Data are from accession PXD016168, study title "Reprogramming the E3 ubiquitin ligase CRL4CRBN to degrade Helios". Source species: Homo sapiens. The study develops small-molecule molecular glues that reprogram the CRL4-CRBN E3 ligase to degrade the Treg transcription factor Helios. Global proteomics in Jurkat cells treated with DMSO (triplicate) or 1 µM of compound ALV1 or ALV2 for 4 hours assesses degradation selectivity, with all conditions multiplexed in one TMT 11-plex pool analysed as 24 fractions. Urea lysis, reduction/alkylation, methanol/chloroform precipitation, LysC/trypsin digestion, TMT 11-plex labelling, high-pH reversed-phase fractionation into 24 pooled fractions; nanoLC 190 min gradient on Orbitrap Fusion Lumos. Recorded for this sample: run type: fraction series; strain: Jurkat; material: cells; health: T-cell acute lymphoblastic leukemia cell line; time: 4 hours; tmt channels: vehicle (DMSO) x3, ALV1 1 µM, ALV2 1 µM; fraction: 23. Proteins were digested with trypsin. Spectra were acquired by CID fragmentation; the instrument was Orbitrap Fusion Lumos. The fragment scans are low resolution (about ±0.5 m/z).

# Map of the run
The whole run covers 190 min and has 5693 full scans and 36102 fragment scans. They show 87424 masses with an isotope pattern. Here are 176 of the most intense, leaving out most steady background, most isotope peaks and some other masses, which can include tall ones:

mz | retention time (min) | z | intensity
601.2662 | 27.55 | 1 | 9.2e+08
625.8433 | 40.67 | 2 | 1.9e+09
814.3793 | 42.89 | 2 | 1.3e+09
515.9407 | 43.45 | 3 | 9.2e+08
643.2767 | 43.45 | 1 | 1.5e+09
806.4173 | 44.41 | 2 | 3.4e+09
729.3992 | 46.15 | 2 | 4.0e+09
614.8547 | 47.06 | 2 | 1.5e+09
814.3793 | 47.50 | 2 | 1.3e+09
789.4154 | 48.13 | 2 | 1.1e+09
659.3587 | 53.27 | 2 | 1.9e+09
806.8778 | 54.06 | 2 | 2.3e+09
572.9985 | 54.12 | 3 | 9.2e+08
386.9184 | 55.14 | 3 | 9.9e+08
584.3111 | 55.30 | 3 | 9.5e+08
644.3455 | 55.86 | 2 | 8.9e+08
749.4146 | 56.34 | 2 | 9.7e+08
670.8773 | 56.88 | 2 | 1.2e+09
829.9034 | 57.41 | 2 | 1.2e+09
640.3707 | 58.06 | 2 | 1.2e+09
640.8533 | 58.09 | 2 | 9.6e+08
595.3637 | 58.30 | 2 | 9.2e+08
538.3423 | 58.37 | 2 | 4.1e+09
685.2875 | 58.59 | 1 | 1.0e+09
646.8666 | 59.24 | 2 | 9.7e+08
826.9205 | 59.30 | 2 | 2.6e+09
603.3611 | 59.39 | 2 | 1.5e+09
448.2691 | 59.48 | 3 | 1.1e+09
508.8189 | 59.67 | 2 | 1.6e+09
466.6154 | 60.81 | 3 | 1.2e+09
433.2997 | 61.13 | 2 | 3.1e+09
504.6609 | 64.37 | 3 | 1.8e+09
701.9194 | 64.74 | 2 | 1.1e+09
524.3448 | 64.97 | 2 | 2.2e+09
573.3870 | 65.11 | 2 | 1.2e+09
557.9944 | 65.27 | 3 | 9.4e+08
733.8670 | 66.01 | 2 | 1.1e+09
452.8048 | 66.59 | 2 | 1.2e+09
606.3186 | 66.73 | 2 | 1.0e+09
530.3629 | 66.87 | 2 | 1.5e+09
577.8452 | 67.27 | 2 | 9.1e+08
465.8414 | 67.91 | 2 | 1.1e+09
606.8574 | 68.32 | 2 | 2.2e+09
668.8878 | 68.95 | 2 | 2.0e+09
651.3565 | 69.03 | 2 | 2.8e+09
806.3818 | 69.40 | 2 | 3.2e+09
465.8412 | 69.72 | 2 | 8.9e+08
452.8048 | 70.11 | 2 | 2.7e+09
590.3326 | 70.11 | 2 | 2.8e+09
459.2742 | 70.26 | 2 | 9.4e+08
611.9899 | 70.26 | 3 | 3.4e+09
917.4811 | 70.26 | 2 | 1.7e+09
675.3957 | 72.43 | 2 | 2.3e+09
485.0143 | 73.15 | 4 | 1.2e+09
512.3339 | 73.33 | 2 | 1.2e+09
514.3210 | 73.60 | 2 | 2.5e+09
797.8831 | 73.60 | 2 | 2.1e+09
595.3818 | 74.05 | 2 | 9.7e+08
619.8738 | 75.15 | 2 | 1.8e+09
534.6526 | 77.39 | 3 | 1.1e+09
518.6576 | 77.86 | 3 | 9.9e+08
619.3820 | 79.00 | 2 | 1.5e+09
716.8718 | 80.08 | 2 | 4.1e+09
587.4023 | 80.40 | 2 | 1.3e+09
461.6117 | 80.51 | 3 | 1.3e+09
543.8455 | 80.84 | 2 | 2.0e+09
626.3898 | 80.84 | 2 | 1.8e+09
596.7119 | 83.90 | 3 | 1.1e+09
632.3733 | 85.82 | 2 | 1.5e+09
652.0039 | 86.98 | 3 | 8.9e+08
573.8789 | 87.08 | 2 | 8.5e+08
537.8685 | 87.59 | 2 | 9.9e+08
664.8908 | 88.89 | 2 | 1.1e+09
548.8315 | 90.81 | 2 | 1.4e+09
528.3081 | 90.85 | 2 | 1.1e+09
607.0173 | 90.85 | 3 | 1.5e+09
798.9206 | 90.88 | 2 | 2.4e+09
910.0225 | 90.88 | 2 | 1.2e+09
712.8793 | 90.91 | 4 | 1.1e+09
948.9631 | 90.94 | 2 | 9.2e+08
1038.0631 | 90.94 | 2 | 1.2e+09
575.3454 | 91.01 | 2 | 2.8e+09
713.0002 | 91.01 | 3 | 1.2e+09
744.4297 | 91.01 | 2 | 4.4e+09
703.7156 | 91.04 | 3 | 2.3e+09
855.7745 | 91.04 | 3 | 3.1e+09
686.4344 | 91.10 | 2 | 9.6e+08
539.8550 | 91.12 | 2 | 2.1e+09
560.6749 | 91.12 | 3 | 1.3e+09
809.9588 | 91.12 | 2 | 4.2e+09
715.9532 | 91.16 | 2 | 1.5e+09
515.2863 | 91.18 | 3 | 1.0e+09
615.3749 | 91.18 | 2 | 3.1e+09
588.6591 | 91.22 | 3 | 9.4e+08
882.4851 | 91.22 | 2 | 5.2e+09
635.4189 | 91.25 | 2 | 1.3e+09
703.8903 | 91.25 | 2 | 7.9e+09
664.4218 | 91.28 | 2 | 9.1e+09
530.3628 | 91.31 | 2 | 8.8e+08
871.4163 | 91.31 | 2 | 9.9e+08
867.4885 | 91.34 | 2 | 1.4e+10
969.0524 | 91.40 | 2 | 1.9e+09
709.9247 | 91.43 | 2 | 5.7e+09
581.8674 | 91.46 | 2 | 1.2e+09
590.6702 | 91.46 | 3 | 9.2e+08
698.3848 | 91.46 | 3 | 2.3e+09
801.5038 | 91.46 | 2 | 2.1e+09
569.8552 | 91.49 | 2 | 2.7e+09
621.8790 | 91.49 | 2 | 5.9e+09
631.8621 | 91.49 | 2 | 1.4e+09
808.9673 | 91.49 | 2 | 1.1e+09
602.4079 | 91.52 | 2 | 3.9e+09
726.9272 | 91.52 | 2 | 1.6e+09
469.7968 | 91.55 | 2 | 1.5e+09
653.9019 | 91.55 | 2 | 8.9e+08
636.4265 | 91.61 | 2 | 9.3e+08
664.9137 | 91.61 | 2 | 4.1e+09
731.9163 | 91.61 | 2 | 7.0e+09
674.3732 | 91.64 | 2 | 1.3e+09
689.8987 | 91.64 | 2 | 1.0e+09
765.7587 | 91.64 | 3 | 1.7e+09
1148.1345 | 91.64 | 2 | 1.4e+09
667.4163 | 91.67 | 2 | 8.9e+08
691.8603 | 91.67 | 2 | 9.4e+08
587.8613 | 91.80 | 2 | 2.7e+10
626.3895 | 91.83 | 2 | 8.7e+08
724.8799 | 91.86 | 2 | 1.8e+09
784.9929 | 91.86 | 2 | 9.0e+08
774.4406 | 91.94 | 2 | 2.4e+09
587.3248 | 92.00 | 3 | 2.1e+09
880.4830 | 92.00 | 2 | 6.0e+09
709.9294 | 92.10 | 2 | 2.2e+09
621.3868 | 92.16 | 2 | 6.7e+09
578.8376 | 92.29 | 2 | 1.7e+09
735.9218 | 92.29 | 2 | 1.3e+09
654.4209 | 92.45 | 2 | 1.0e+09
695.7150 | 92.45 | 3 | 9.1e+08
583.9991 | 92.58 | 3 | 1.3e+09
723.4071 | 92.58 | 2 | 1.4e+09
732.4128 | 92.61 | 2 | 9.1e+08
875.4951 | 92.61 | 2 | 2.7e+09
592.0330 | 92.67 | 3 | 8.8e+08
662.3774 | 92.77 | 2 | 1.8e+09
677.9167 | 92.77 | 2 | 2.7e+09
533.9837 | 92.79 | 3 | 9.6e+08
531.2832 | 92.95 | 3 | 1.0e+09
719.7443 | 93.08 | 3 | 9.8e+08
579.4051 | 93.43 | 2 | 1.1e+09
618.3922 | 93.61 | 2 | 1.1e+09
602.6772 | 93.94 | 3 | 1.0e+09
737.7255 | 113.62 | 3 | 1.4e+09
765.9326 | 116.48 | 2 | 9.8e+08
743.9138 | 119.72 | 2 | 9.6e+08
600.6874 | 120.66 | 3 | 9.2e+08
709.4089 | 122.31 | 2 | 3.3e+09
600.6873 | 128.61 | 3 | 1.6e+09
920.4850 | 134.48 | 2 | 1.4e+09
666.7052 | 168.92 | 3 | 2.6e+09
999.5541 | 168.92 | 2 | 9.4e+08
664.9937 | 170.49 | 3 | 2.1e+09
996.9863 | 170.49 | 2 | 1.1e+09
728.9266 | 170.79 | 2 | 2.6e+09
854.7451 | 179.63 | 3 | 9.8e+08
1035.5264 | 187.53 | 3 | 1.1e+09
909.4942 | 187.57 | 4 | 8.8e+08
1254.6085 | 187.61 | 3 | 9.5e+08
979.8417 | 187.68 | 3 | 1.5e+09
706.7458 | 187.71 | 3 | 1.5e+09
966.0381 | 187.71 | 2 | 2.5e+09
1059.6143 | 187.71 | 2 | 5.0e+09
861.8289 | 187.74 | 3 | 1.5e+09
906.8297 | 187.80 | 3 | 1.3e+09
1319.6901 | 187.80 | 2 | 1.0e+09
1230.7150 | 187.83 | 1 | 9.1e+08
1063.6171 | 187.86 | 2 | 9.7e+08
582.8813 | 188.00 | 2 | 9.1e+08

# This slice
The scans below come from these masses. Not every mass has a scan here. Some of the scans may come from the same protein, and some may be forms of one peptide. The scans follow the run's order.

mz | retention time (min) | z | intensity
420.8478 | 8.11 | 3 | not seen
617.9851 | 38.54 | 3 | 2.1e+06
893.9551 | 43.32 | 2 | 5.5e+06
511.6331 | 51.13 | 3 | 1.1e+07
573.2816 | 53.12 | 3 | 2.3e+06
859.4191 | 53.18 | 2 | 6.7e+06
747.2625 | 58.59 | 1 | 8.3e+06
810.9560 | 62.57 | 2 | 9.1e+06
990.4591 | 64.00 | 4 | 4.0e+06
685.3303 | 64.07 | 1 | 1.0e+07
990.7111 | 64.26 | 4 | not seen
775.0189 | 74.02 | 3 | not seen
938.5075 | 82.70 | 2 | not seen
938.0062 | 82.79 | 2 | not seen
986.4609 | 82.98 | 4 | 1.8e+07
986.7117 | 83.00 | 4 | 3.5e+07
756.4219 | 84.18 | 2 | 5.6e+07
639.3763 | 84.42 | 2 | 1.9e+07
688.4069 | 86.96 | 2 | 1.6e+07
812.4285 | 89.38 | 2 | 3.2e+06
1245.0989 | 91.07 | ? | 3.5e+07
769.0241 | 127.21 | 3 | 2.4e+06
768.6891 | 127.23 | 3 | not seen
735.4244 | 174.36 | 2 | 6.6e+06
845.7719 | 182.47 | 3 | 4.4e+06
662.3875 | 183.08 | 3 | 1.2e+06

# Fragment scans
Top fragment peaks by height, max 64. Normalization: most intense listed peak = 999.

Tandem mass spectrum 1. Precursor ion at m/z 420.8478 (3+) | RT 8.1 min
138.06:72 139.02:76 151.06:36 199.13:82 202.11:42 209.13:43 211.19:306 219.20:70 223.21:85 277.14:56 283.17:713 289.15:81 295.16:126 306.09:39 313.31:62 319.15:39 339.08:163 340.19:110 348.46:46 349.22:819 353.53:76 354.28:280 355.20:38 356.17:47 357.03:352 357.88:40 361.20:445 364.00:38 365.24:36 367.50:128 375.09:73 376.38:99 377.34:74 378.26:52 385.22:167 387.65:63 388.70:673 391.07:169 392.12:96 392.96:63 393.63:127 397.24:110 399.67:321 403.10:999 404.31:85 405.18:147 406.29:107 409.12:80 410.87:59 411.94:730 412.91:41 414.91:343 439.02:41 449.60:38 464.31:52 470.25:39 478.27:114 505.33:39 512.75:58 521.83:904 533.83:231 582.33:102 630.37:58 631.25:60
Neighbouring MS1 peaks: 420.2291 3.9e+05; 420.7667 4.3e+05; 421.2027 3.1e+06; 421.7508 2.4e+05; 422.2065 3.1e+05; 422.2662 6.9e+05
Candidates: no peptide assigned

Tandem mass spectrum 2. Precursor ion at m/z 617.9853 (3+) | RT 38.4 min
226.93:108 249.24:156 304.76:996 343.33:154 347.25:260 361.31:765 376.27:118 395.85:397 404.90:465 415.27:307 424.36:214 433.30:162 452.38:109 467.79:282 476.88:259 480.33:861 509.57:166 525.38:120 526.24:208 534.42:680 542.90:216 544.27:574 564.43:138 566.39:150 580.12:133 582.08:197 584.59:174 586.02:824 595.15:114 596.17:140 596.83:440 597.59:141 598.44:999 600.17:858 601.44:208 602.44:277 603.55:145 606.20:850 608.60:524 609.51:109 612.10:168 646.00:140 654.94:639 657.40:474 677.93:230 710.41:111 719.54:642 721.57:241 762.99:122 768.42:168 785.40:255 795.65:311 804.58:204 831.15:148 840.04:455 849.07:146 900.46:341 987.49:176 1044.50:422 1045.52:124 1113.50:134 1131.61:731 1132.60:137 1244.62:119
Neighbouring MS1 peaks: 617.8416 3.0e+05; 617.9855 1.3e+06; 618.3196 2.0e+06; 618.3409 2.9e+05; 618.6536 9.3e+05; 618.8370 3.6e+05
Candidates:
#1 [TMT6plex]-LHQLSGSDQLESTAH [secure]
Labelled peaks:
y4	415.27
y5 +E	544.27
y6 +L	657.40
y7 +Q	785.40
y8 +D	900.46
y9 +S	987.49
y10 +G	1044.50
y11 +S	1131.61
y11^2+	566.39
y12 +L	1244.62
b1 +[TMT6plex]-L	343.33
b2 +H	480.33
b3^2+ +Q	304.76
b4 +L	721.57
b4^2+	361.31
b5^2+ +S	404.90
b6^2+ +G	433.30
b7^2+ +S	476.88
b8^2+ +D	534.42
b9^2+ +Q	598.44
b10^2+ +L	654.94
b11^2+ +E	719.54
b12^2+ +S	762.99
b14^2+ +TA	849.07
y5-18	526.24
y7-17	768.42
y11-18	1113.50
y13-18^2+	677.93
b7-18^2+	467.79
b8-18^2+	525.38
b10-18^2+	646.00
b11-18^2+	710.41
b13-18^2+	804.58
b14-18^2+	840.04
a2	452.38
precursor-18^3+	612.10
y10 M+1	1045.52
y11 M+1	1132.60

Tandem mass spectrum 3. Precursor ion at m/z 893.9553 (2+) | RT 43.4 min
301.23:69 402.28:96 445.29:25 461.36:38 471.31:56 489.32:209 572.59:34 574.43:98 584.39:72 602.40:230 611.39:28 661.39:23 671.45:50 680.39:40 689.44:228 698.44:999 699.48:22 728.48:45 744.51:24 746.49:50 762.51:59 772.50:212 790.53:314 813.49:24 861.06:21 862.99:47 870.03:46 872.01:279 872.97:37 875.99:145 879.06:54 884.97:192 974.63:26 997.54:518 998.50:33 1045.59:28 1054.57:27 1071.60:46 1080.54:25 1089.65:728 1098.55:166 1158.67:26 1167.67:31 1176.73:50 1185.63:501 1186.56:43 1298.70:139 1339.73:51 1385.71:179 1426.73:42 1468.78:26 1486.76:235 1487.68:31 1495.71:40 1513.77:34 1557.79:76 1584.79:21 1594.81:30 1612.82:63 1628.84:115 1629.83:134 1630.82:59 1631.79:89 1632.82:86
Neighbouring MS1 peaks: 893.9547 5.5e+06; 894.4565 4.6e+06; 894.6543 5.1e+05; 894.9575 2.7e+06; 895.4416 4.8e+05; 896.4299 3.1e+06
Candidates:
#1 [TMT6plex]-ATSISTPSDSYSSVR [secure]
Labelled peaks:
y5	611.39
y6 +S	698.44
y7 +D	813.49
y9 +PS	997.54
y10 +T	1098.55
y11 +S	1185.63
y12 +I	1298.70
y13 +S	1385.71
y14 +T	1486.76
b1 +[TMT6plex]-A	301.23
b2 +T	402.28
b3 +S	489.32
b4 +I	602.40
b5 +S	689.44
b6 +T	790.53
b8 +PS	974.63
b9 +D	1089.65
b10 +S	1176.73
b11 +Y	1339.73
b12 +S	1426.73
b13 +S	1513.77
b14 +V	1612.82
y6-18	680.39
y10-18	1080.54
y11-18	1167.67
y14-18	1468.78
b3-18	471.31
b4-18	584.39
b5-18	671.45
b6-18	772.50
b9-18	1071.60
b10-18	1158.67
b13-18	1495.71
b14-18	1594.81
a3	461.36
a4	574.43
a5	661.39
a6	762.51
a14	1584.79
precursor-18^2+	884.97
y6 M+1	699.48
y9 M+1	998.50
y11 M+1	1186.56
y14 M+1	1487.68

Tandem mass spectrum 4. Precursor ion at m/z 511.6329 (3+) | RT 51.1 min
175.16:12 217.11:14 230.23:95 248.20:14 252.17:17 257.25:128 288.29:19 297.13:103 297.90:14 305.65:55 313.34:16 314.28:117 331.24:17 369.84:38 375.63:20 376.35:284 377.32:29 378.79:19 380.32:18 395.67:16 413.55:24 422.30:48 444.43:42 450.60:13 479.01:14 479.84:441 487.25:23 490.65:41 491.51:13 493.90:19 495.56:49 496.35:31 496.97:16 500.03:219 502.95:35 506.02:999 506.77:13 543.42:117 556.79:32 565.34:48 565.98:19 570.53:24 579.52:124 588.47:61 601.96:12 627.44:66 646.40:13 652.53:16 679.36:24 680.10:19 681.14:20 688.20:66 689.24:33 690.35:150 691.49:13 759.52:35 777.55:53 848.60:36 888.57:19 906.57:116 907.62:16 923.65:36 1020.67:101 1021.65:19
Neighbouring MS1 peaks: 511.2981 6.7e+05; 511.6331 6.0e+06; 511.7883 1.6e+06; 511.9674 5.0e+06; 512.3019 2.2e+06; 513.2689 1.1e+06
Candidates:
#1 [TMT6plex]-TIVFSENHK[TMT6plex] [secure]
Labelled peaks:
y1 +K[TMT6plex]	376.35
y2^2+ +H	257.25
y3 +N	627.44
y3^2+	314.28
y5^2+ +SE	422.30
b2 +[TMT6plex]-TI	444.43
b3 +V	543.42
b5 +FS	777.55
b6 +E	906.57
b7 +N	1020.67
b8^2+ +H	579.52
y4-18^2+	369.84
b5-18	759.52
b8-18^2+	570.53
precursor-18^3+	506.02
y1 M+1	377.32
b6 M+1	907.62
b7 M+1	1021.65

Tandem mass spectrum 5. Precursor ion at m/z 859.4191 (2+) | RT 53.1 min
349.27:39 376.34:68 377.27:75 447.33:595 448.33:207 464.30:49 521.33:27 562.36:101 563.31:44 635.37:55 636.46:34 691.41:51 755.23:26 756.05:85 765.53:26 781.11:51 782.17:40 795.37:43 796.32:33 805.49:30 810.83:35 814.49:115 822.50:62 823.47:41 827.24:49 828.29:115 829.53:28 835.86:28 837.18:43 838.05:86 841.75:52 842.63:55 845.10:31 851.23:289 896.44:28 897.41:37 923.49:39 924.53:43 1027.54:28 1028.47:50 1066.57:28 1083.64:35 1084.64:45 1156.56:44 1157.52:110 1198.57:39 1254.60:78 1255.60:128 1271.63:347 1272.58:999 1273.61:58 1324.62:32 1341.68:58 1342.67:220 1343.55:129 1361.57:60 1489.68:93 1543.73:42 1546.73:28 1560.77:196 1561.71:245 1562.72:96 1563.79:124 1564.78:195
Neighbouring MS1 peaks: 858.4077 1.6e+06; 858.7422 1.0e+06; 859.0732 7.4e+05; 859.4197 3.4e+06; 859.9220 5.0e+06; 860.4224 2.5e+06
Candidates:
#1 [TMT6plex]-FSGNC[Carbamidomethyl]TMEDAK[TMT6plex] [secure]
Labelled peaks:
y1 +K[TMT6plex]	376.34
y2 +A	447.33
y3 +D	562.36
y4 +E	691.41
y5 +M	822.50
y6 +T	923.49
y7 +C[Carbamidomethyl]	1083.64
y10 +SGN	1341.68
b1 +[TMT6plex]-F	377.27
b2 +S	464.30
b3 +G	521.33
b4 +N	635.37
b5 +C[Carbamidomethyl]	795.37
b6 +T	896.44
b7 +M	1027.54
b8 +E	1156.56
b9 +D	1271.63
b10 +A	1342.67
y5-17	805.49
y7-17	1066.57
a1	349.27
precursor-17^2+	851.23
y2 M+1	448.33
y3 M+1	563.31
y5 M+1	823.47
b10 M+1	1343.55

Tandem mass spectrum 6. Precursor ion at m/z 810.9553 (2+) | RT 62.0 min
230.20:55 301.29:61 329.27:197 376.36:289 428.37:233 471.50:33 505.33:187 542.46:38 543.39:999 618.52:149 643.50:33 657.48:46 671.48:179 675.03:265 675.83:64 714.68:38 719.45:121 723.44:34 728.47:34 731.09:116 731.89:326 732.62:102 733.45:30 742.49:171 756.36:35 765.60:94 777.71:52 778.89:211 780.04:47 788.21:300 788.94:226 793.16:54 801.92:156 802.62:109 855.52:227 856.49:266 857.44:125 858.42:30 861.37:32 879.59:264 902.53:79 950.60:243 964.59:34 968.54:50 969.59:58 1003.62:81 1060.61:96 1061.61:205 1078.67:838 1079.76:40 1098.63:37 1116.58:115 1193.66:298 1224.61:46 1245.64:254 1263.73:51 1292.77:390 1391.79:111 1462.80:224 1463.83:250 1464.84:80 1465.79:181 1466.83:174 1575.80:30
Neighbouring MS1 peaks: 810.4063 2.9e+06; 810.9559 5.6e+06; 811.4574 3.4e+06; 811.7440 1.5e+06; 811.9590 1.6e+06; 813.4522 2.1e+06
Candidates:
#1 [TMT6plex]-VVDQAC[Carbamidomethyl]TLEK[TMT6plex] [secure]
Labelled peaks:
y1 +K[TMT6plex]	376.36
y2 +E	505.33
y3 +L	618.52
y4 +T	719.45
y5 +C[Carbamidomethyl]	879.59
y6 +A	950.60
y7 +Q	1078.67
y8 +D	1193.66
y9 +V	1292.77
b1 +[TMT6plex]-V	329.27
b2 +V	428.37
b3 +D	543.39
b4 +Q	671.48
b5 +A	742.49
b6 +C[Carbamidomethyl]	902.53
b7 +T	1003.62
b8 +L	1116.58
b9 +E	1245.64
y7-18	1060.61
y7-17	1061.61
b8-18	1098.63
a1	301.29
a4	643.50
precursor-18^2+	801.92
y7 M+1	1079.76

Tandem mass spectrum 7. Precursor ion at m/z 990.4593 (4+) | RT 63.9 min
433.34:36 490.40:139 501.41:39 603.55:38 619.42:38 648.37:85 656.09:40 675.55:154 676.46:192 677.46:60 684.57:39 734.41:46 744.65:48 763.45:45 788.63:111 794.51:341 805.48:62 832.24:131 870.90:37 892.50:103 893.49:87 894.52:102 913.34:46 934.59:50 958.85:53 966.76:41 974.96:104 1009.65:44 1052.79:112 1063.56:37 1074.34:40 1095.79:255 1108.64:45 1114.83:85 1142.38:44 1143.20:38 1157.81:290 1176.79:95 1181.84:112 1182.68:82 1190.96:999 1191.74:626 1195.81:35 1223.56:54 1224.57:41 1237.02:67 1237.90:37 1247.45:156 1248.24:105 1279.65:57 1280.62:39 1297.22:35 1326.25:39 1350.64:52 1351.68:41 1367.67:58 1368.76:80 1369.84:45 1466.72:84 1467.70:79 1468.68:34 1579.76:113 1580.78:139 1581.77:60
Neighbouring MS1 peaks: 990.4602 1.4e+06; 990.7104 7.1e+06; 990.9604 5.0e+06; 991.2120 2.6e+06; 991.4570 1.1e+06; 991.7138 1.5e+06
Candidates:
#1 [TMT6plex]-SALM[Oxidation]DESEDSGVIPGSHSENALHASEEEEGEGGK[TMT6plex] [secure]
Labelled peaks:
y2 +GK[TMT6plex]	433.34
y3 +G	490.40
y4 +E	619.42
y5 +G	676.46
y6 +E	805.48
y7 +E	934.59
y8 +E	1063.56
y10 +SE	1279.65
y11 +A	1350.64
y21^2+	1190.96
y21^3+	794.51
y22^2+ +I	1247.45
y25^2+ +SGV	1368.76
b3 +[TMT6plex]-SAL	501.41
b4 +M[Oxidation]	648.37
b5 +D	763.45
b6 +E	892.50
b8 +SE	1108.64
b9 +D	1223.56
b11 +SG	1367.67
b12 +V	1466.72
b13 +I	1579.76
b24^3+	894.52
y21-18^2+	1181.84
y5 M+1	677.46
b9 M+1	1224.57
y10 M+1	1280.62
y11 M+1	1351.68
b12 M+1	1467.70

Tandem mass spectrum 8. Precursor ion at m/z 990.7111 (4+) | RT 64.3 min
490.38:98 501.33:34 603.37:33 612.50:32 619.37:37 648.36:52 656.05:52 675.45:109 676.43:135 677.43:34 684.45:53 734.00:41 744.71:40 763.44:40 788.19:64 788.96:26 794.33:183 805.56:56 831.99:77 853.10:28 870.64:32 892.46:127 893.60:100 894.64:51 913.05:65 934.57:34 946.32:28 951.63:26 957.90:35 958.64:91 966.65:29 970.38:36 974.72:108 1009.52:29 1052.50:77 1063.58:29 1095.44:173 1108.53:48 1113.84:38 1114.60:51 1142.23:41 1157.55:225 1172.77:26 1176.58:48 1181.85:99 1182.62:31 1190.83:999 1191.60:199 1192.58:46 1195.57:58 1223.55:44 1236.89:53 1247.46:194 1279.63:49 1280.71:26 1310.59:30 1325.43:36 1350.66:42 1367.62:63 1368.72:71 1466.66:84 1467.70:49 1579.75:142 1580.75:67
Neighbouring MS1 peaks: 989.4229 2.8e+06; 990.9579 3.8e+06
Candidates:
#1 [TMT6plex]-SALM[Oxidation]DESEDSGVIPGSHSENALHASEEEEGEGGK[TMT6plex] as its M+1 isotope [secure]
Labelled peaks:
y3 +GGK[TMT6plex]	490.38
y4 +E	619.37
y5 +G	676.43
y6 +E	805.56
y7 +E	934.57
y8 +E	1063.58
y10 +SE	1279.63
y11 +A	1350.66
y20^2+	1142.23
y21^2+ +P	1190.83
y21^3+	794.33
y22^2+ +I	1247.46
y25^2+ +SGV	1368.72
b3 +[TMT6plex]-SAL	501.33
b4 +M[Oxidation]	648.36
b5 +D	763.44
b6 +E	892.46
b8 +SE	1108.53
b9 +D	1223.55
b10 +S	1310.59
b11 +G	1367.62
b12 +V	1466.66
b13 +I	1579.75
b29^3+	1095.44
b31^3+ +GE	1157.55
y21-18^2+	1181.85
y5 M+1	677.43
y10 M+1	1280.71
b12 M+1	1467.70
b13 M+1	1580.75

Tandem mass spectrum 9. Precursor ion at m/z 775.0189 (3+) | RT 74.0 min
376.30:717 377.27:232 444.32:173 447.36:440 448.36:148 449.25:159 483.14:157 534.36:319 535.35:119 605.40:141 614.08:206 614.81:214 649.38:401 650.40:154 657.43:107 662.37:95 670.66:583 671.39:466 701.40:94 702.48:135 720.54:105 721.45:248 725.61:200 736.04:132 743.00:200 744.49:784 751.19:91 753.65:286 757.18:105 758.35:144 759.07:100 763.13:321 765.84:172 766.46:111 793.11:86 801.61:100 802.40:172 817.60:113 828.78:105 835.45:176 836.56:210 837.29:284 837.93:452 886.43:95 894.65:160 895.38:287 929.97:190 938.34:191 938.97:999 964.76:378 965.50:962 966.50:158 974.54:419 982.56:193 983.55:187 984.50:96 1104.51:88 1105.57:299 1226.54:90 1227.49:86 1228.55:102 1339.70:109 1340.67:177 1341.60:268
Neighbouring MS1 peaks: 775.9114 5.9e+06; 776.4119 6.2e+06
Candidates:
#1 [TMT6plex]-DC[Carbamidomethyl]EESN[Deamidated]M[Oxidation]DIFDADSAK[TMT6plex] as its M+1 isotope [uncertain]
#2 [TMT6plex]-DC[Carbamidomethyl]EESNM[Oxidation]DIFDADSAK[TMT6plex] as its M+2 isotope [outside chance]
Either deamidation, or the instrument picked a heavier isotope.
Labelled peaks, assuming the first:
y1 +K[TMT6plex]	376.30
y2 +A	447.36
y3 +S	534.36
y4 +D	649.38
y5 +A	720.54
y6 +D	835.45
y7 +F	982.56
b9^2+	670.66
b10^2+ +F	744.49
b12^2+ +DA	837.29
b14^2+ +DS	938.34
y10-18	1339.70
b8-18^2+	605.40
y10-17 or b9	1340.67
y1 M+1	377.27
y2 M+1	448.36
y3 M+1	535.35
y4 M+1	650.40

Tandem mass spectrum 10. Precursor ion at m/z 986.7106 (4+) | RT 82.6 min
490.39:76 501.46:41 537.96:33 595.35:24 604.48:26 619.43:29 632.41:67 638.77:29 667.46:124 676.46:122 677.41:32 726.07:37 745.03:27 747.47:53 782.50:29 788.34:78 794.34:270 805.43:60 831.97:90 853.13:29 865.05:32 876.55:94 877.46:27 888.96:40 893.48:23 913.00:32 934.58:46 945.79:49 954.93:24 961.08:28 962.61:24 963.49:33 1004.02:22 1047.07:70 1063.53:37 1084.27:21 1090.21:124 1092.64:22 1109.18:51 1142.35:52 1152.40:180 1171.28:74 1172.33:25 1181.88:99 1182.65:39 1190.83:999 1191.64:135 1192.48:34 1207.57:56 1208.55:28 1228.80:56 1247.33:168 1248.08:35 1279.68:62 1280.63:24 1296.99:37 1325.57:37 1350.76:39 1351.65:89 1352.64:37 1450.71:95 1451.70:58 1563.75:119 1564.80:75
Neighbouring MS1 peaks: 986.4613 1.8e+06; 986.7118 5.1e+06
Candidates:
#1 [TMT6plex]-SALMDESEDSGVIPGSHSENALHASEEEEGEGGK[TMT6plex] as its M+1 isotope [probable]
Labelled peaks:
y3 +GGK[TMT6plex]	490.39
y4 +E	619.43
y5 +G	676.46
y6 +E	805.43
y7 +E	934.58
y8 +E	1063.53
y10 +SE	1279.68
y11 +A	1350.76
y15^2+	893.48
y21^2+	1190.83
y21^3+	794.34
y22^2+ +I	1247.33
y22^3+	831.97
b3 +[TMT6plex]-SAL	501.46
b4 +M	632.41
b5 +D	747.47
b6 +E	876.55
b7 +S	963.49
b8 +E	1092.64
b9 +D	1207.57
b11 +SG	1351.65
b12 +V	1450.71
b13 +I	1563.75
b22^2+	1228.80
b29^3+	1090.21
y21-18^2+	1181.88
y5 M+1	677.41
b6 M+1	877.46
b9 M+1	1208.55
y10 M+1	1280.63
b11 M+1	1352.64
b12 M+1	1451.70
b13 M+1	1564.80

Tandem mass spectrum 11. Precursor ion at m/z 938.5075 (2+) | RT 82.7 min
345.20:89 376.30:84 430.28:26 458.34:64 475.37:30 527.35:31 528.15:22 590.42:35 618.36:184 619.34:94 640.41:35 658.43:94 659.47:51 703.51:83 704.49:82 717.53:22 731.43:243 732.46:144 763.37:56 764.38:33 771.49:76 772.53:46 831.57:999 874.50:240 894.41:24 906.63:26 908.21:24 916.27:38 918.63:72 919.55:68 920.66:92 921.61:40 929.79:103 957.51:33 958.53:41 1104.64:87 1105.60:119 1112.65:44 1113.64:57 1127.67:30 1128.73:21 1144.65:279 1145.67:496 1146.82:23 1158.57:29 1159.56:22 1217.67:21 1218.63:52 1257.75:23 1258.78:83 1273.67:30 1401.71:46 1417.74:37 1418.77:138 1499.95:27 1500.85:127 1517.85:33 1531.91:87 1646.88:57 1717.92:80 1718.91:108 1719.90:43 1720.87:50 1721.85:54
Candidates:
#1 [TMT6plex]-DIC[Carbamidomethyl]LPESNNQVK[TMT6plex] as its M+1 isotope [uncertain]
#2 [TMT6plex]-DIC[Carbamidomethyl]LPESN[Deamidated]NQVK[TMT6plex] [uncertain]
#3 [TMT6plex]-DIC[Carbamidomethyl]LPESNN[Deamidated]QVK[TMT6plex] [outside chance]
Either deamidation, or the instrument picked a heavier isotope.
Labelled peaks, assuming the first:
y1 +K[TMT6plex]	376.30
y2 +V	475.37
y4 +NQ	717.53
y5 +N	831.57
y6 +S	918.63
y8 +PE	1144.65
y9 +L	1257.75
y10 +C[Carbamidomethyl]	1417.74
b1 +[TMT6plex]-D	345.20
b3 +IC[Carbamidomethyl]	618.36
b4 +L	731.43
b6 +PE	957.51
b8 +SN	1158.57
y8-17	1127.67
a2	430.28
a3	590.42
a4	703.51
precursor-17^2+	929.79
b3 M+1	619.34
b4 M+1	732.46
y8-17 M+1	1128.73
b8 M+1	1159.56

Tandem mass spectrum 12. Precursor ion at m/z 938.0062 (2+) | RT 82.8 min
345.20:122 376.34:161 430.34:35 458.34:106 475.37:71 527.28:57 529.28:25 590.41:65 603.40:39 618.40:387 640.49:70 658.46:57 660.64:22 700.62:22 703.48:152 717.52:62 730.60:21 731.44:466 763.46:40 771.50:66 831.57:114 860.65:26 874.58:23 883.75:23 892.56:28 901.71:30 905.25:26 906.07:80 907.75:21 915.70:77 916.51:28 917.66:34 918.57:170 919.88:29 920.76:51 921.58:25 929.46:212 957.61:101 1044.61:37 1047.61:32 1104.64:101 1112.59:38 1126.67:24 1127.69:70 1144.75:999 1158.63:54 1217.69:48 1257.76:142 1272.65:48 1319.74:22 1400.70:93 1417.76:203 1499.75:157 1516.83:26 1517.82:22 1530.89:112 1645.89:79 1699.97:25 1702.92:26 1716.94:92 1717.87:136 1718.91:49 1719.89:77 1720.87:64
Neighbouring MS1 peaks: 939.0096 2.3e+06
Candidates:
#1 [TMT6plex]-DIC[Carbamidomethyl]LPESNNQVK[TMT6plex] [secure]
Labelled peaks:
y1 +K[TMT6plex]	376.34
y2 +V	475.37
y3 +Q	603.40
y4 +N	717.52
y5 +N	831.57
y6 +S	918.57
y7 +E	1047.61
y8 +P	1144.75
y9 +L	1257.76
y10 +C[Carbamidomethyl]	1417.76
y11 +I	1530.89
b1 +[TMT6plex]-D	345.20
b2 +I	458.34
b3 +C[Carbamidomethyl]	618.40
b4 +L	731.44
b6 +PE	957.61
b7 +S	1044.61
b8 +N	1158.63
b9 +N	1272.65
b10 +Q	1400.70
b11 +V	1499.75
y8-18	1126.67
y8-17	1127.69
a2	430.34
a3	590.41
a4	703.48

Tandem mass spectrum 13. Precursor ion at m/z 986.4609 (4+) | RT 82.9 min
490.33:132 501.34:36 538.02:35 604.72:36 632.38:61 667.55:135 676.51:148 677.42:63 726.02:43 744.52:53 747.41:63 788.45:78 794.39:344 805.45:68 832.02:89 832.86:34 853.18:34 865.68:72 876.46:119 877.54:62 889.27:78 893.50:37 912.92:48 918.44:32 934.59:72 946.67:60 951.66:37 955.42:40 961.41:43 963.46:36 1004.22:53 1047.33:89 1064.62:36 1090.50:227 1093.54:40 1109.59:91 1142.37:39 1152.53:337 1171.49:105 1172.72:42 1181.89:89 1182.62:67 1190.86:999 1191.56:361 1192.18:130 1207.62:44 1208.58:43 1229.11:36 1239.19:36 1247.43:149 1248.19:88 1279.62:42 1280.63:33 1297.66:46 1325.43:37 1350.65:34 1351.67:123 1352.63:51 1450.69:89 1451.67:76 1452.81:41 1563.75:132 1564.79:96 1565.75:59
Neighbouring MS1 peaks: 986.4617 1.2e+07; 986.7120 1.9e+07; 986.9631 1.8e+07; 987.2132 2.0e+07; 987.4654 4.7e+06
Against scan 7, the neutral mass is about 15.99 Da lighter. Shared peaks include scan 7's y3, y6, y7, y10, y11, y21^2+, y21^3+ and y22^2+. Shifted by that mass: that scan's b4 to 632.38, b5 to 747.41, b6 to 876.46, b9 to 1207.62, b11 to 1351.67.
Candidates:
#1 [TMT6plex]-SALMDESEDSGVIPGSHSENALHASEEEEGEGGK[TMT6plex] [secure]
Labelled peaks:
y3 +GGK[TMT6plex]	490.33
y6 +EGE	805.45
y7 +E	934.59
y10 +SEE	1279.62
y11 +A	1350.65
y12^2+ +H	744.52
y15^2+ +NAL	893.50
y21^2+	1190.86
y21^3+	794.39
y22^2+ +I	1247.43
y22^3+	832.02
b3 +[TMT6plex]-SAL	501.34
b4 +M	632.38
b5 +D	747.41
b6 +E	876.46
b7 +S	963.46
b9 +ED	1207.62
b11 +SG	1351.67
b12 +V	1450.69
b13 +I	1563.75
y5 or b11^2+	676.51
b6 M+1	877.54
y10 M+1	1280.63
b11 M+1	1352.63
b12 M+1	1451.67
b13 M+1	1564.79

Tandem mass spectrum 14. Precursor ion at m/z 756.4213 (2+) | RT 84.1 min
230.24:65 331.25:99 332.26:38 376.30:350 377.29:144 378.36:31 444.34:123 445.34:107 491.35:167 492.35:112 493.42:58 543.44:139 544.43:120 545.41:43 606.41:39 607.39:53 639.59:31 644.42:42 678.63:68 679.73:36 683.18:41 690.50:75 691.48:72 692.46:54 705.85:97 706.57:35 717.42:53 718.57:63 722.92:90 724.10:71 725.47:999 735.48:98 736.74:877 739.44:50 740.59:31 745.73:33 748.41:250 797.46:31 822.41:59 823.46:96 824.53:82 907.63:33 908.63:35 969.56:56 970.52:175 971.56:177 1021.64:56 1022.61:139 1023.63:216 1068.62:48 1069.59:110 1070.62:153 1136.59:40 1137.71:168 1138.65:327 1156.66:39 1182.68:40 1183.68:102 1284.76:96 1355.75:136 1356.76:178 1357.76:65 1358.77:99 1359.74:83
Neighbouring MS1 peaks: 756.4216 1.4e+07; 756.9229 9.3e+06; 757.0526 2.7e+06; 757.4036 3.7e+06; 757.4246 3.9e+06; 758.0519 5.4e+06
Candidates:
#1 [TMT6plex]-TIVFSEDDK[TMT6plex] [probable]
Labelled peaks:
y1 +K[TMT6plex]	376.30
y2 +D	491.35
y3 +D	606.41
y4 +E	735.48
y5 +S	822.41
y6 +F	969.56
y7 +V	1068.62
b1 +[TMT6plex]-T	331.25
b2 +I	444.34
b3 +V	543.44
b4 +F	690.50
b7 +SED	1021.64
b8 +D	1136.59
y4-18	717.42

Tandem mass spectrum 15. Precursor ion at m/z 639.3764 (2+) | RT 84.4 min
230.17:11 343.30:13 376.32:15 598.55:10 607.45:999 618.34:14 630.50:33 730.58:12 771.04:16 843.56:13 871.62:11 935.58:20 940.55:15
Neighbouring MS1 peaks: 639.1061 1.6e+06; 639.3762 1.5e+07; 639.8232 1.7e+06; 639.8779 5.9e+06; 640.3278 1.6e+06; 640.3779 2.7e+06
Candidates:
#1 [TMT6plex]-INTTADGK[TMT6plex] [uncertain]
#2 [TMT6plex]-LGSATALM[Oxidation]IR [outside chance]
#3 [TMT6plex]-LTESNQK[TMT6plex] [outside chance]
The evidence is split between these peptides.
Labelled peaks, assuming the first:
y1 +K[TMT6plex]	376.32
b5	730.58
precursor-18^2+	630.50

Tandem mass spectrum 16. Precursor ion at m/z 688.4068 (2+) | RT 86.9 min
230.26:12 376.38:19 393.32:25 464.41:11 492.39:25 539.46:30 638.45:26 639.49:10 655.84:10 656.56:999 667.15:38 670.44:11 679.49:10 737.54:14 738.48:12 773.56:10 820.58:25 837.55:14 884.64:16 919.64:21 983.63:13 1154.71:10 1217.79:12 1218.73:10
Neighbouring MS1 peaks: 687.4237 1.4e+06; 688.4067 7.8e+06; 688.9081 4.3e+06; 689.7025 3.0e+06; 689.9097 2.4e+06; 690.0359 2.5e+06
Candidates:
#1 [TMT6plex]-YVM[Oxidation]VVYK[TMT6plex] [probable]
Labelled peaks:
y1 +K[TMT6plex]	376.38
y2 +Y	539.46
y3 +V	638.45
b1 +[TMT6plex]-Y	393.32
b2 +V	492.39
b5 +M[Oxidation]VV	837.55
b5-17	820.58
a2	464.41

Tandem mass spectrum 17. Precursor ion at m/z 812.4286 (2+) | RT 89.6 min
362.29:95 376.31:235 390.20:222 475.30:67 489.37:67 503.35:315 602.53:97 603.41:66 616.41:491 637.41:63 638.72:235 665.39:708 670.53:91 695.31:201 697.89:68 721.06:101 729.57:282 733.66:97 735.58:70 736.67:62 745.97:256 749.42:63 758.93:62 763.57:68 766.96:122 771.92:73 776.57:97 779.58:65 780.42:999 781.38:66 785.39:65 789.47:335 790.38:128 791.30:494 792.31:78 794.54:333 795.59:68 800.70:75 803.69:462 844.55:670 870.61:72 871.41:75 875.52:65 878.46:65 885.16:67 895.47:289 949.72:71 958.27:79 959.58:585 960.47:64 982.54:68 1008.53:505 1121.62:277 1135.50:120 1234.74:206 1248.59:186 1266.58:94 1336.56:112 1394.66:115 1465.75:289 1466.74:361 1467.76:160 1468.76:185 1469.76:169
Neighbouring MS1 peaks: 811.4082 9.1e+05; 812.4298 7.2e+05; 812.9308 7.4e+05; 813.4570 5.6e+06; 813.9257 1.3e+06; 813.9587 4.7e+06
Candidates:
#1 [TMT6plex]-C[Carbamidomethyl]LILDDC[Carbamidomethyl]EK[TMT6plex] [secure]
Labelled peaks:
y1 +K[TMT6plex]	376.31
y3 +C[Carbamidomethyl]E	665.39
y4 +D	780.42
y5 +D	895.47
y6 +L	1008.53
y7 +I	1121.62
y8 +L	1234.74
b1 +[TMT6plex]-C[Carbamidomethyl]	390.20
b2 +L	503.35
b3 +I	616.41
b4 +L	729.57
b5 +D	844.55
b6 +D	959.58
b8 +C[Carbamidomethyl]E	1248.59
y5-17	878.46
a1	362.29
a2	475.30
precursor-18^2+	803.69
y4 M+1	781.38
b6 M+1	960.47

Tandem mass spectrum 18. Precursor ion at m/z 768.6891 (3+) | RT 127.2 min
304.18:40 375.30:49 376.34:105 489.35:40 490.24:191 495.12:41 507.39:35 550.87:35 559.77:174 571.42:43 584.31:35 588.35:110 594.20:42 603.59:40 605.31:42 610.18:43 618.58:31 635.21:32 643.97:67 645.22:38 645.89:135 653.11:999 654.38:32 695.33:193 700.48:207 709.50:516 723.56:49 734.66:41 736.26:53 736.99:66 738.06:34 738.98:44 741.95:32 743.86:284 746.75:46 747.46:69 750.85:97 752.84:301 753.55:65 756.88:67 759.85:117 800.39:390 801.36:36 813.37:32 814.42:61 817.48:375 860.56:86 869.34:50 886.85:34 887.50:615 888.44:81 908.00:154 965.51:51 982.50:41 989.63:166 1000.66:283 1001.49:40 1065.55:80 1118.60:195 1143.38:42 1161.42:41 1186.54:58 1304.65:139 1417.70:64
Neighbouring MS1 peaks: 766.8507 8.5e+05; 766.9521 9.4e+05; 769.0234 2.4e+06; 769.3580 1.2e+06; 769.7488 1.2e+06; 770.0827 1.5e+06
Candidates:
#1 [TMT6plex]-VELEC[Carbamidomethyl]EEGELSFYDAER [secure]
Labelled peaks:
y2 +ER	304.18
y3 +A	375.30
y4 +D	490.24
y6 +FY	800.39
y7 +S	887.50
y8 +L	1000.66
y10 +GE	1186.54
b3 +[TMT6plex]-VEL	571.42
b4 +E	700.48
b5 +C[Carbamidomethyl]	860.56
b6 +E	989.63
b7 +E	1118.60
b7^2+	559.77
b8^2+ +G	588.35
b9 +E	1304.65
b9^2+	653.11
b10 +L	1417.70
b10^2+	709.50
b11^2+ +S	752.84
b13^2+ +FY	908.00
b14^2+ +D	965.51
b16^2+ +AE	1065.55
y8-18	982.50
b9-18^2+	643.97
b11-18^2+	743.86
b12-18^2+	817.48
y6 M+1	801.36
y7 M+1	888.44
y8 M+1	1001.49

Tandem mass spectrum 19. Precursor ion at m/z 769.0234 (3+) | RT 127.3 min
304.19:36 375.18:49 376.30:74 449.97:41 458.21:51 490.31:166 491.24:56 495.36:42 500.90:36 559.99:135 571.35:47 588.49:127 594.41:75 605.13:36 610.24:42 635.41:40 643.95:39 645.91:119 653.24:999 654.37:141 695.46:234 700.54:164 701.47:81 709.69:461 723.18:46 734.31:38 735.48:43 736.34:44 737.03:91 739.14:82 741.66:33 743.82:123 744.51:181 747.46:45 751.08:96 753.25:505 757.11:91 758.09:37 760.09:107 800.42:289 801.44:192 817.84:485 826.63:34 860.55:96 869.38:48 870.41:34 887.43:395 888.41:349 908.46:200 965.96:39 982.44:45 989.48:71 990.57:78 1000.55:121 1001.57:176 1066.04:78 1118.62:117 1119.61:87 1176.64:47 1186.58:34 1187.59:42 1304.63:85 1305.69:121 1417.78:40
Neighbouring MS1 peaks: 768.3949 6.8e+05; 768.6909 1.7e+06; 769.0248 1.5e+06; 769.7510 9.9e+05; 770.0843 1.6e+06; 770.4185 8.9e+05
Candidates:
#1 [TMT6plex]-VELEC[Carbamidomethyl]EEGELSFYDAER as its M+1 isotope [secure]
Labelled peaks:
y2 +ER	304.19
y3 +A	375.18
y4 +D	490.31
y6 +FY	800.42
y7 +S	887.43
y8 +L	1000.55
y8^2+	500.90
y10 +GE	1186.58
y12^2+ +EE	723.18
b2 +[TMT6plex]-VE	458.21
b3 +L	571.35
b5 +EC[Carbamidomethyl]	860.55
b6 +E	989.48
b7 +E	1118.62
b7^2+	559.99
b8^2+ +G	588.49
b9 +E	1304.63
b10 +L	1417.78
b10^2+	709.69
b11^2+ +S	753.25
b12^2+ +F	826.63
y5-18	635.41
y7-18	869.38
b9-18^2+	643.95
b12-18^2+	817.84
y5 or b9^2+	653.24
b4 or b10-18^2+	700.54
y4 M+1	491.24
y6 M+1	801.44
b7 M+1	1119.61

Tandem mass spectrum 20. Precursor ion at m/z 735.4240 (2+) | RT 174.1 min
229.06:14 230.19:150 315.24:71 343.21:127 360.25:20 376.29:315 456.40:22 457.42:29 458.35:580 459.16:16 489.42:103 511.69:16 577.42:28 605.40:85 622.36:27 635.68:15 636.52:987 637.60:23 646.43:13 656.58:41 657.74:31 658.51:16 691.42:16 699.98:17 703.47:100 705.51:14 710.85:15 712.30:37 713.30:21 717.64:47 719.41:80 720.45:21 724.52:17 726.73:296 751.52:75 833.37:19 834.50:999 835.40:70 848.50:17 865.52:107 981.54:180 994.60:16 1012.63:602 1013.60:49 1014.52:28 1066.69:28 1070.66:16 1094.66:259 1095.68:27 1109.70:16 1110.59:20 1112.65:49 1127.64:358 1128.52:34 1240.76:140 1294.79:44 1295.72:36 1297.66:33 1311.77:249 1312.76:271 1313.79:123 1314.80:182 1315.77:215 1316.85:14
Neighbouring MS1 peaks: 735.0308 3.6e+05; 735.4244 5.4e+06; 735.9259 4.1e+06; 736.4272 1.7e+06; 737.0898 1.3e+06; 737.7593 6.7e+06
Candidates:
#1 [TMT6plex]-IDFNDFIK[TMT6plex] [secure]
Labelled peaks:
y1 +K[TMT6plex]	376.29
y2 +I	489.42
y3 +F	636.52
y4 +D	751.52
y5 +N	865.52
y6 +F	1012.63
y7 +D	1127.64
b1 +[TMT6plex]-I	343.21
b2 +D	458.35
b3 +F	605.40
b4 +N	719.41
b5 +D	834.50
b6 +F	981.54
b7 +I	1094.66
y6-18	994.60
y7-17	1110.59
a1	315.24
a3	577.42
a7	1066.69
precursor-18^2+	726.73
b2 M+1	459.16
y3 M+1	637.60
b4 M+1	720.45
b5 M+1	835.40
y6 M+1	1013.60
b7 M+1	1095.68
y7 M+1	1128.52

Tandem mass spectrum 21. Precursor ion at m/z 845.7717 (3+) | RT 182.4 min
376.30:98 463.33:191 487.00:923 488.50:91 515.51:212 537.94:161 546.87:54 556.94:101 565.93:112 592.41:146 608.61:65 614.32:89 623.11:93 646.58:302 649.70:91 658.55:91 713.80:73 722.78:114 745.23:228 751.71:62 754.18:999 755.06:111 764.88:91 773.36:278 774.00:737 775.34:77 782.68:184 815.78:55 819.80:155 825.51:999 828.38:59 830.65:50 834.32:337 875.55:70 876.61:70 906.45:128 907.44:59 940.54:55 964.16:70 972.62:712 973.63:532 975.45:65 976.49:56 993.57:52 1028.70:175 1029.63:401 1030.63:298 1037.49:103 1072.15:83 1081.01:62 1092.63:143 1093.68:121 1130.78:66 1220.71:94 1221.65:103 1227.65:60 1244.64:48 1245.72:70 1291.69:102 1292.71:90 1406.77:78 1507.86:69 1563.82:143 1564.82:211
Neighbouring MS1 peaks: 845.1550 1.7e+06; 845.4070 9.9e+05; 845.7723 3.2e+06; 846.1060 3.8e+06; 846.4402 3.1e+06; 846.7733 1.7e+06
Candidates:
#1 [TMT6plex]-VSLDMMSVQANTGPPWESK[TMT6plex] [secure]
Labelled peaks:
y1 +K[TMT6plex]	376.30
y2 +S	463.33
y3 +E	592.41
y5 +PW	875.55
y6 +P	972.62
y6^2+	487.00
y7 +G	1029.63
y7^2+	515.51
y8 +T	1130.78
y8^2+	565.93
y9 +N	1244.64
y9^2+	623.11
y10^2+ +A	658.55
y11^2+ +Q	722.78
y13^2+ +SV	815.78
b5	775.34
b6 +M	906.45
b7 +S	993.57
b8 +V	1092.63
b8^2+	546.87
b9 +Q	1220.71
b10 +A	1291.69
b10^2+	646.58
b12^2+ +NT	754.18
b13 +G	1563.82
b13^2+	782.68
b17^2+	1037.49
y9-17	1227.65
b7-18	975.45
b13-18^2+	773.36
b6 M+1	907.44
y6 M+1	973.63
y7 M+1	1030.63
b8 M+1	1093.68
b10 M+1	1292.71

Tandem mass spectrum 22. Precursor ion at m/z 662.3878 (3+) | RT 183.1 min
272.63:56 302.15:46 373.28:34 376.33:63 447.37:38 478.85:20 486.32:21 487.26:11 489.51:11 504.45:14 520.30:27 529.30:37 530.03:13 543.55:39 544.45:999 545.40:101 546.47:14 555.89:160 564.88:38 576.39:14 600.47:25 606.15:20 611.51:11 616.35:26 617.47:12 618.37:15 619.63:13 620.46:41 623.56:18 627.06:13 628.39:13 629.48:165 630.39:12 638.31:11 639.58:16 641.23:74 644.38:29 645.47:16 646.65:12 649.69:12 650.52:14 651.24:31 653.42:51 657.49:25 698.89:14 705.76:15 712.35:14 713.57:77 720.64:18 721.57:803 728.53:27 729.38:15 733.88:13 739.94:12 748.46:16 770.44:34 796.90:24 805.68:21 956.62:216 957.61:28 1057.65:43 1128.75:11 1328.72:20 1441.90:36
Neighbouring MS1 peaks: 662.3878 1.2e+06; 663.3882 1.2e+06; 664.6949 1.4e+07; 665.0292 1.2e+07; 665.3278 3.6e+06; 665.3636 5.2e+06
Candidates:
#1 [TMT6plex]-EQLLGWTAEALPAK[TMT6plex] [secure]
Labelled peaks:
y1 +K[TMT6plex]	376.33
y2 +A	447.37
y3 +P	544.45
y4 +L	657.49
y5 +A	728.53
b3 +[TMT6plex]-EQL	600.47
b4 +L	713.57
b5 +G	770.44
b6 +W	956.62
b6^2+	478.85
b7 +T	1057.65
b7^2+	529.30
b8^2+ +A	564.88
b9^2+ +E	629.48
b10 +A	1328.72
b11 +L	1441.90
b11^2+	721.57
b7-18^2+	520.30
b8-18^2+	555.89
b9-18^2+	620.46
y3 M+1	545.40
y5 M+1	729.38
b6 M+1	957.61

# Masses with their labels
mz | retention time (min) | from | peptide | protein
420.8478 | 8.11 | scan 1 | unassigned | -
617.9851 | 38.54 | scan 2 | [TMT6plex]-LHQLSGSDQLESTAH | SPAG9
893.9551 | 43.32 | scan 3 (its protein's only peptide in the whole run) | [TMT6plex]-ATSISTPSDSYSSVR | CEP192 (rests on one peptide)
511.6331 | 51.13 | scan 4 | [TMT6plex]-TIVFSENHK[TMT6plex] | KNL1
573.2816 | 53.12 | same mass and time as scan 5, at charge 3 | [TMT6plex]-FSGNC[Carbamidomethyl]TMEDAK[TMT6plex] | DPP3
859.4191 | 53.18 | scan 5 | [TMT6plex]-FSGNC[Carbamidomethyl]TMEDAK[TMT6plex] | DPP3
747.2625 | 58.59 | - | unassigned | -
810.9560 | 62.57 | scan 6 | [TMT6plex]-VVDQAC[Carbamidomethyl]TLEK[TMT6plex] | KNL1
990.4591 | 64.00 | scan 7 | [TMT6plex]-SALM[Oxidation]DESEDSGVIPGSHSENALHASEEEEGEGGK[TMT6plex] | PRKD2
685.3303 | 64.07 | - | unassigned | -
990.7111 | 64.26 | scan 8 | [TMT6plex]-SALM[Oxidation]DESEDSGVIPGSHSENALHASEEEEGEGGK[TMT6plex] as its M+1 isotope | PRKD2
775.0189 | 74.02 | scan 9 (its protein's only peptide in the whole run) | [TMT6plex]-DC[Carbamidomethyl]EESN[Deamidated]M[Oxidation]DIFDADSAK[TMT6plex] as its M+1 isotope (uncertain) | NFAT5 (rests on one peptide)
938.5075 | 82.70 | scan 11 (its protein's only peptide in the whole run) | [TMT6plex]-DIC[Carbamidomethyl]LPESNNQVK[TMT6plex] as its M+1 isotope (uncertain) | SMYD4 (rests on one peptide)
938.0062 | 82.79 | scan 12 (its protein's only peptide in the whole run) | [TMT6plex]-DIC[Carbamidomethyl]LPESNNQVK[TMT6plex] | SMYD4 (rests on one peptide)
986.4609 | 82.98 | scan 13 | [TMT6plex]-SALMDESEDSGVIPGSHSENALHASEEEEGEGGK[TMT6plex] | PRKD2
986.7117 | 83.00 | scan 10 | [TMT6plex]-SALMDESEDSGVIPGSHSENALHASEEEEGEGGK[TMT6plex] as its M+1 isotope | PRKD2
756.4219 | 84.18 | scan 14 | [TMT6plex]-TIVFSEDDK[TMT6plex] | KNL1
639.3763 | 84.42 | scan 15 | [TMT6plex]-INTTADGK[TMT6plex] (only a guess) | -
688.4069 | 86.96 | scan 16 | [TMT6plex]-YVM[Oxidation]VVYK[TMT6plex] | NCAPG
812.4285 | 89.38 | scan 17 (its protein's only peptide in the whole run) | [TMT6plex]-C[Carbamidomethyl]LILDDC[Carbamidomethyl]EK[TMT6plex] | ZZZ3 (rests on one peptide)
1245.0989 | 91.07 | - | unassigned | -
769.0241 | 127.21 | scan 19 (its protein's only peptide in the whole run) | [TMT6plex]-VELEC[Carbamidomethyl]EEGELSFYDAER as its M+1 isotope | TRIM35 (rests on one peptide)
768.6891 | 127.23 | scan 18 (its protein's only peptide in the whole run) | [TMT6plex]-VELEC[Carbamidomethyl]EEGELSFYDAER | TRIM35 (rests on one peptide)
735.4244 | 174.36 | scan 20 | [TMT6plex]-IDFNDFIK[TMT6plex] | KNL1
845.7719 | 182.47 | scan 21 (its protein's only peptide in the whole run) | [TMT6plex]-VSLDMMSVQANTGPPWESK[TMT6plex] | POGLUT2 (rests on one peptide)
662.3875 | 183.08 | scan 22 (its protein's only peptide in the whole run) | [TMT6plex]-EQLLGWTAEALPAK[TMT6plex] | ZNF589 (rests on one peptide)

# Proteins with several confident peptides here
- Scans 4, 6, 14 and 20: 4 peptides of Outer kinetochore KNL1 complex subunit KNL1 (KNL1, Q8NG31). These scans cover residues 239-246, 887-895, 1101-1109 and 1286-1295 of its 2342 residues.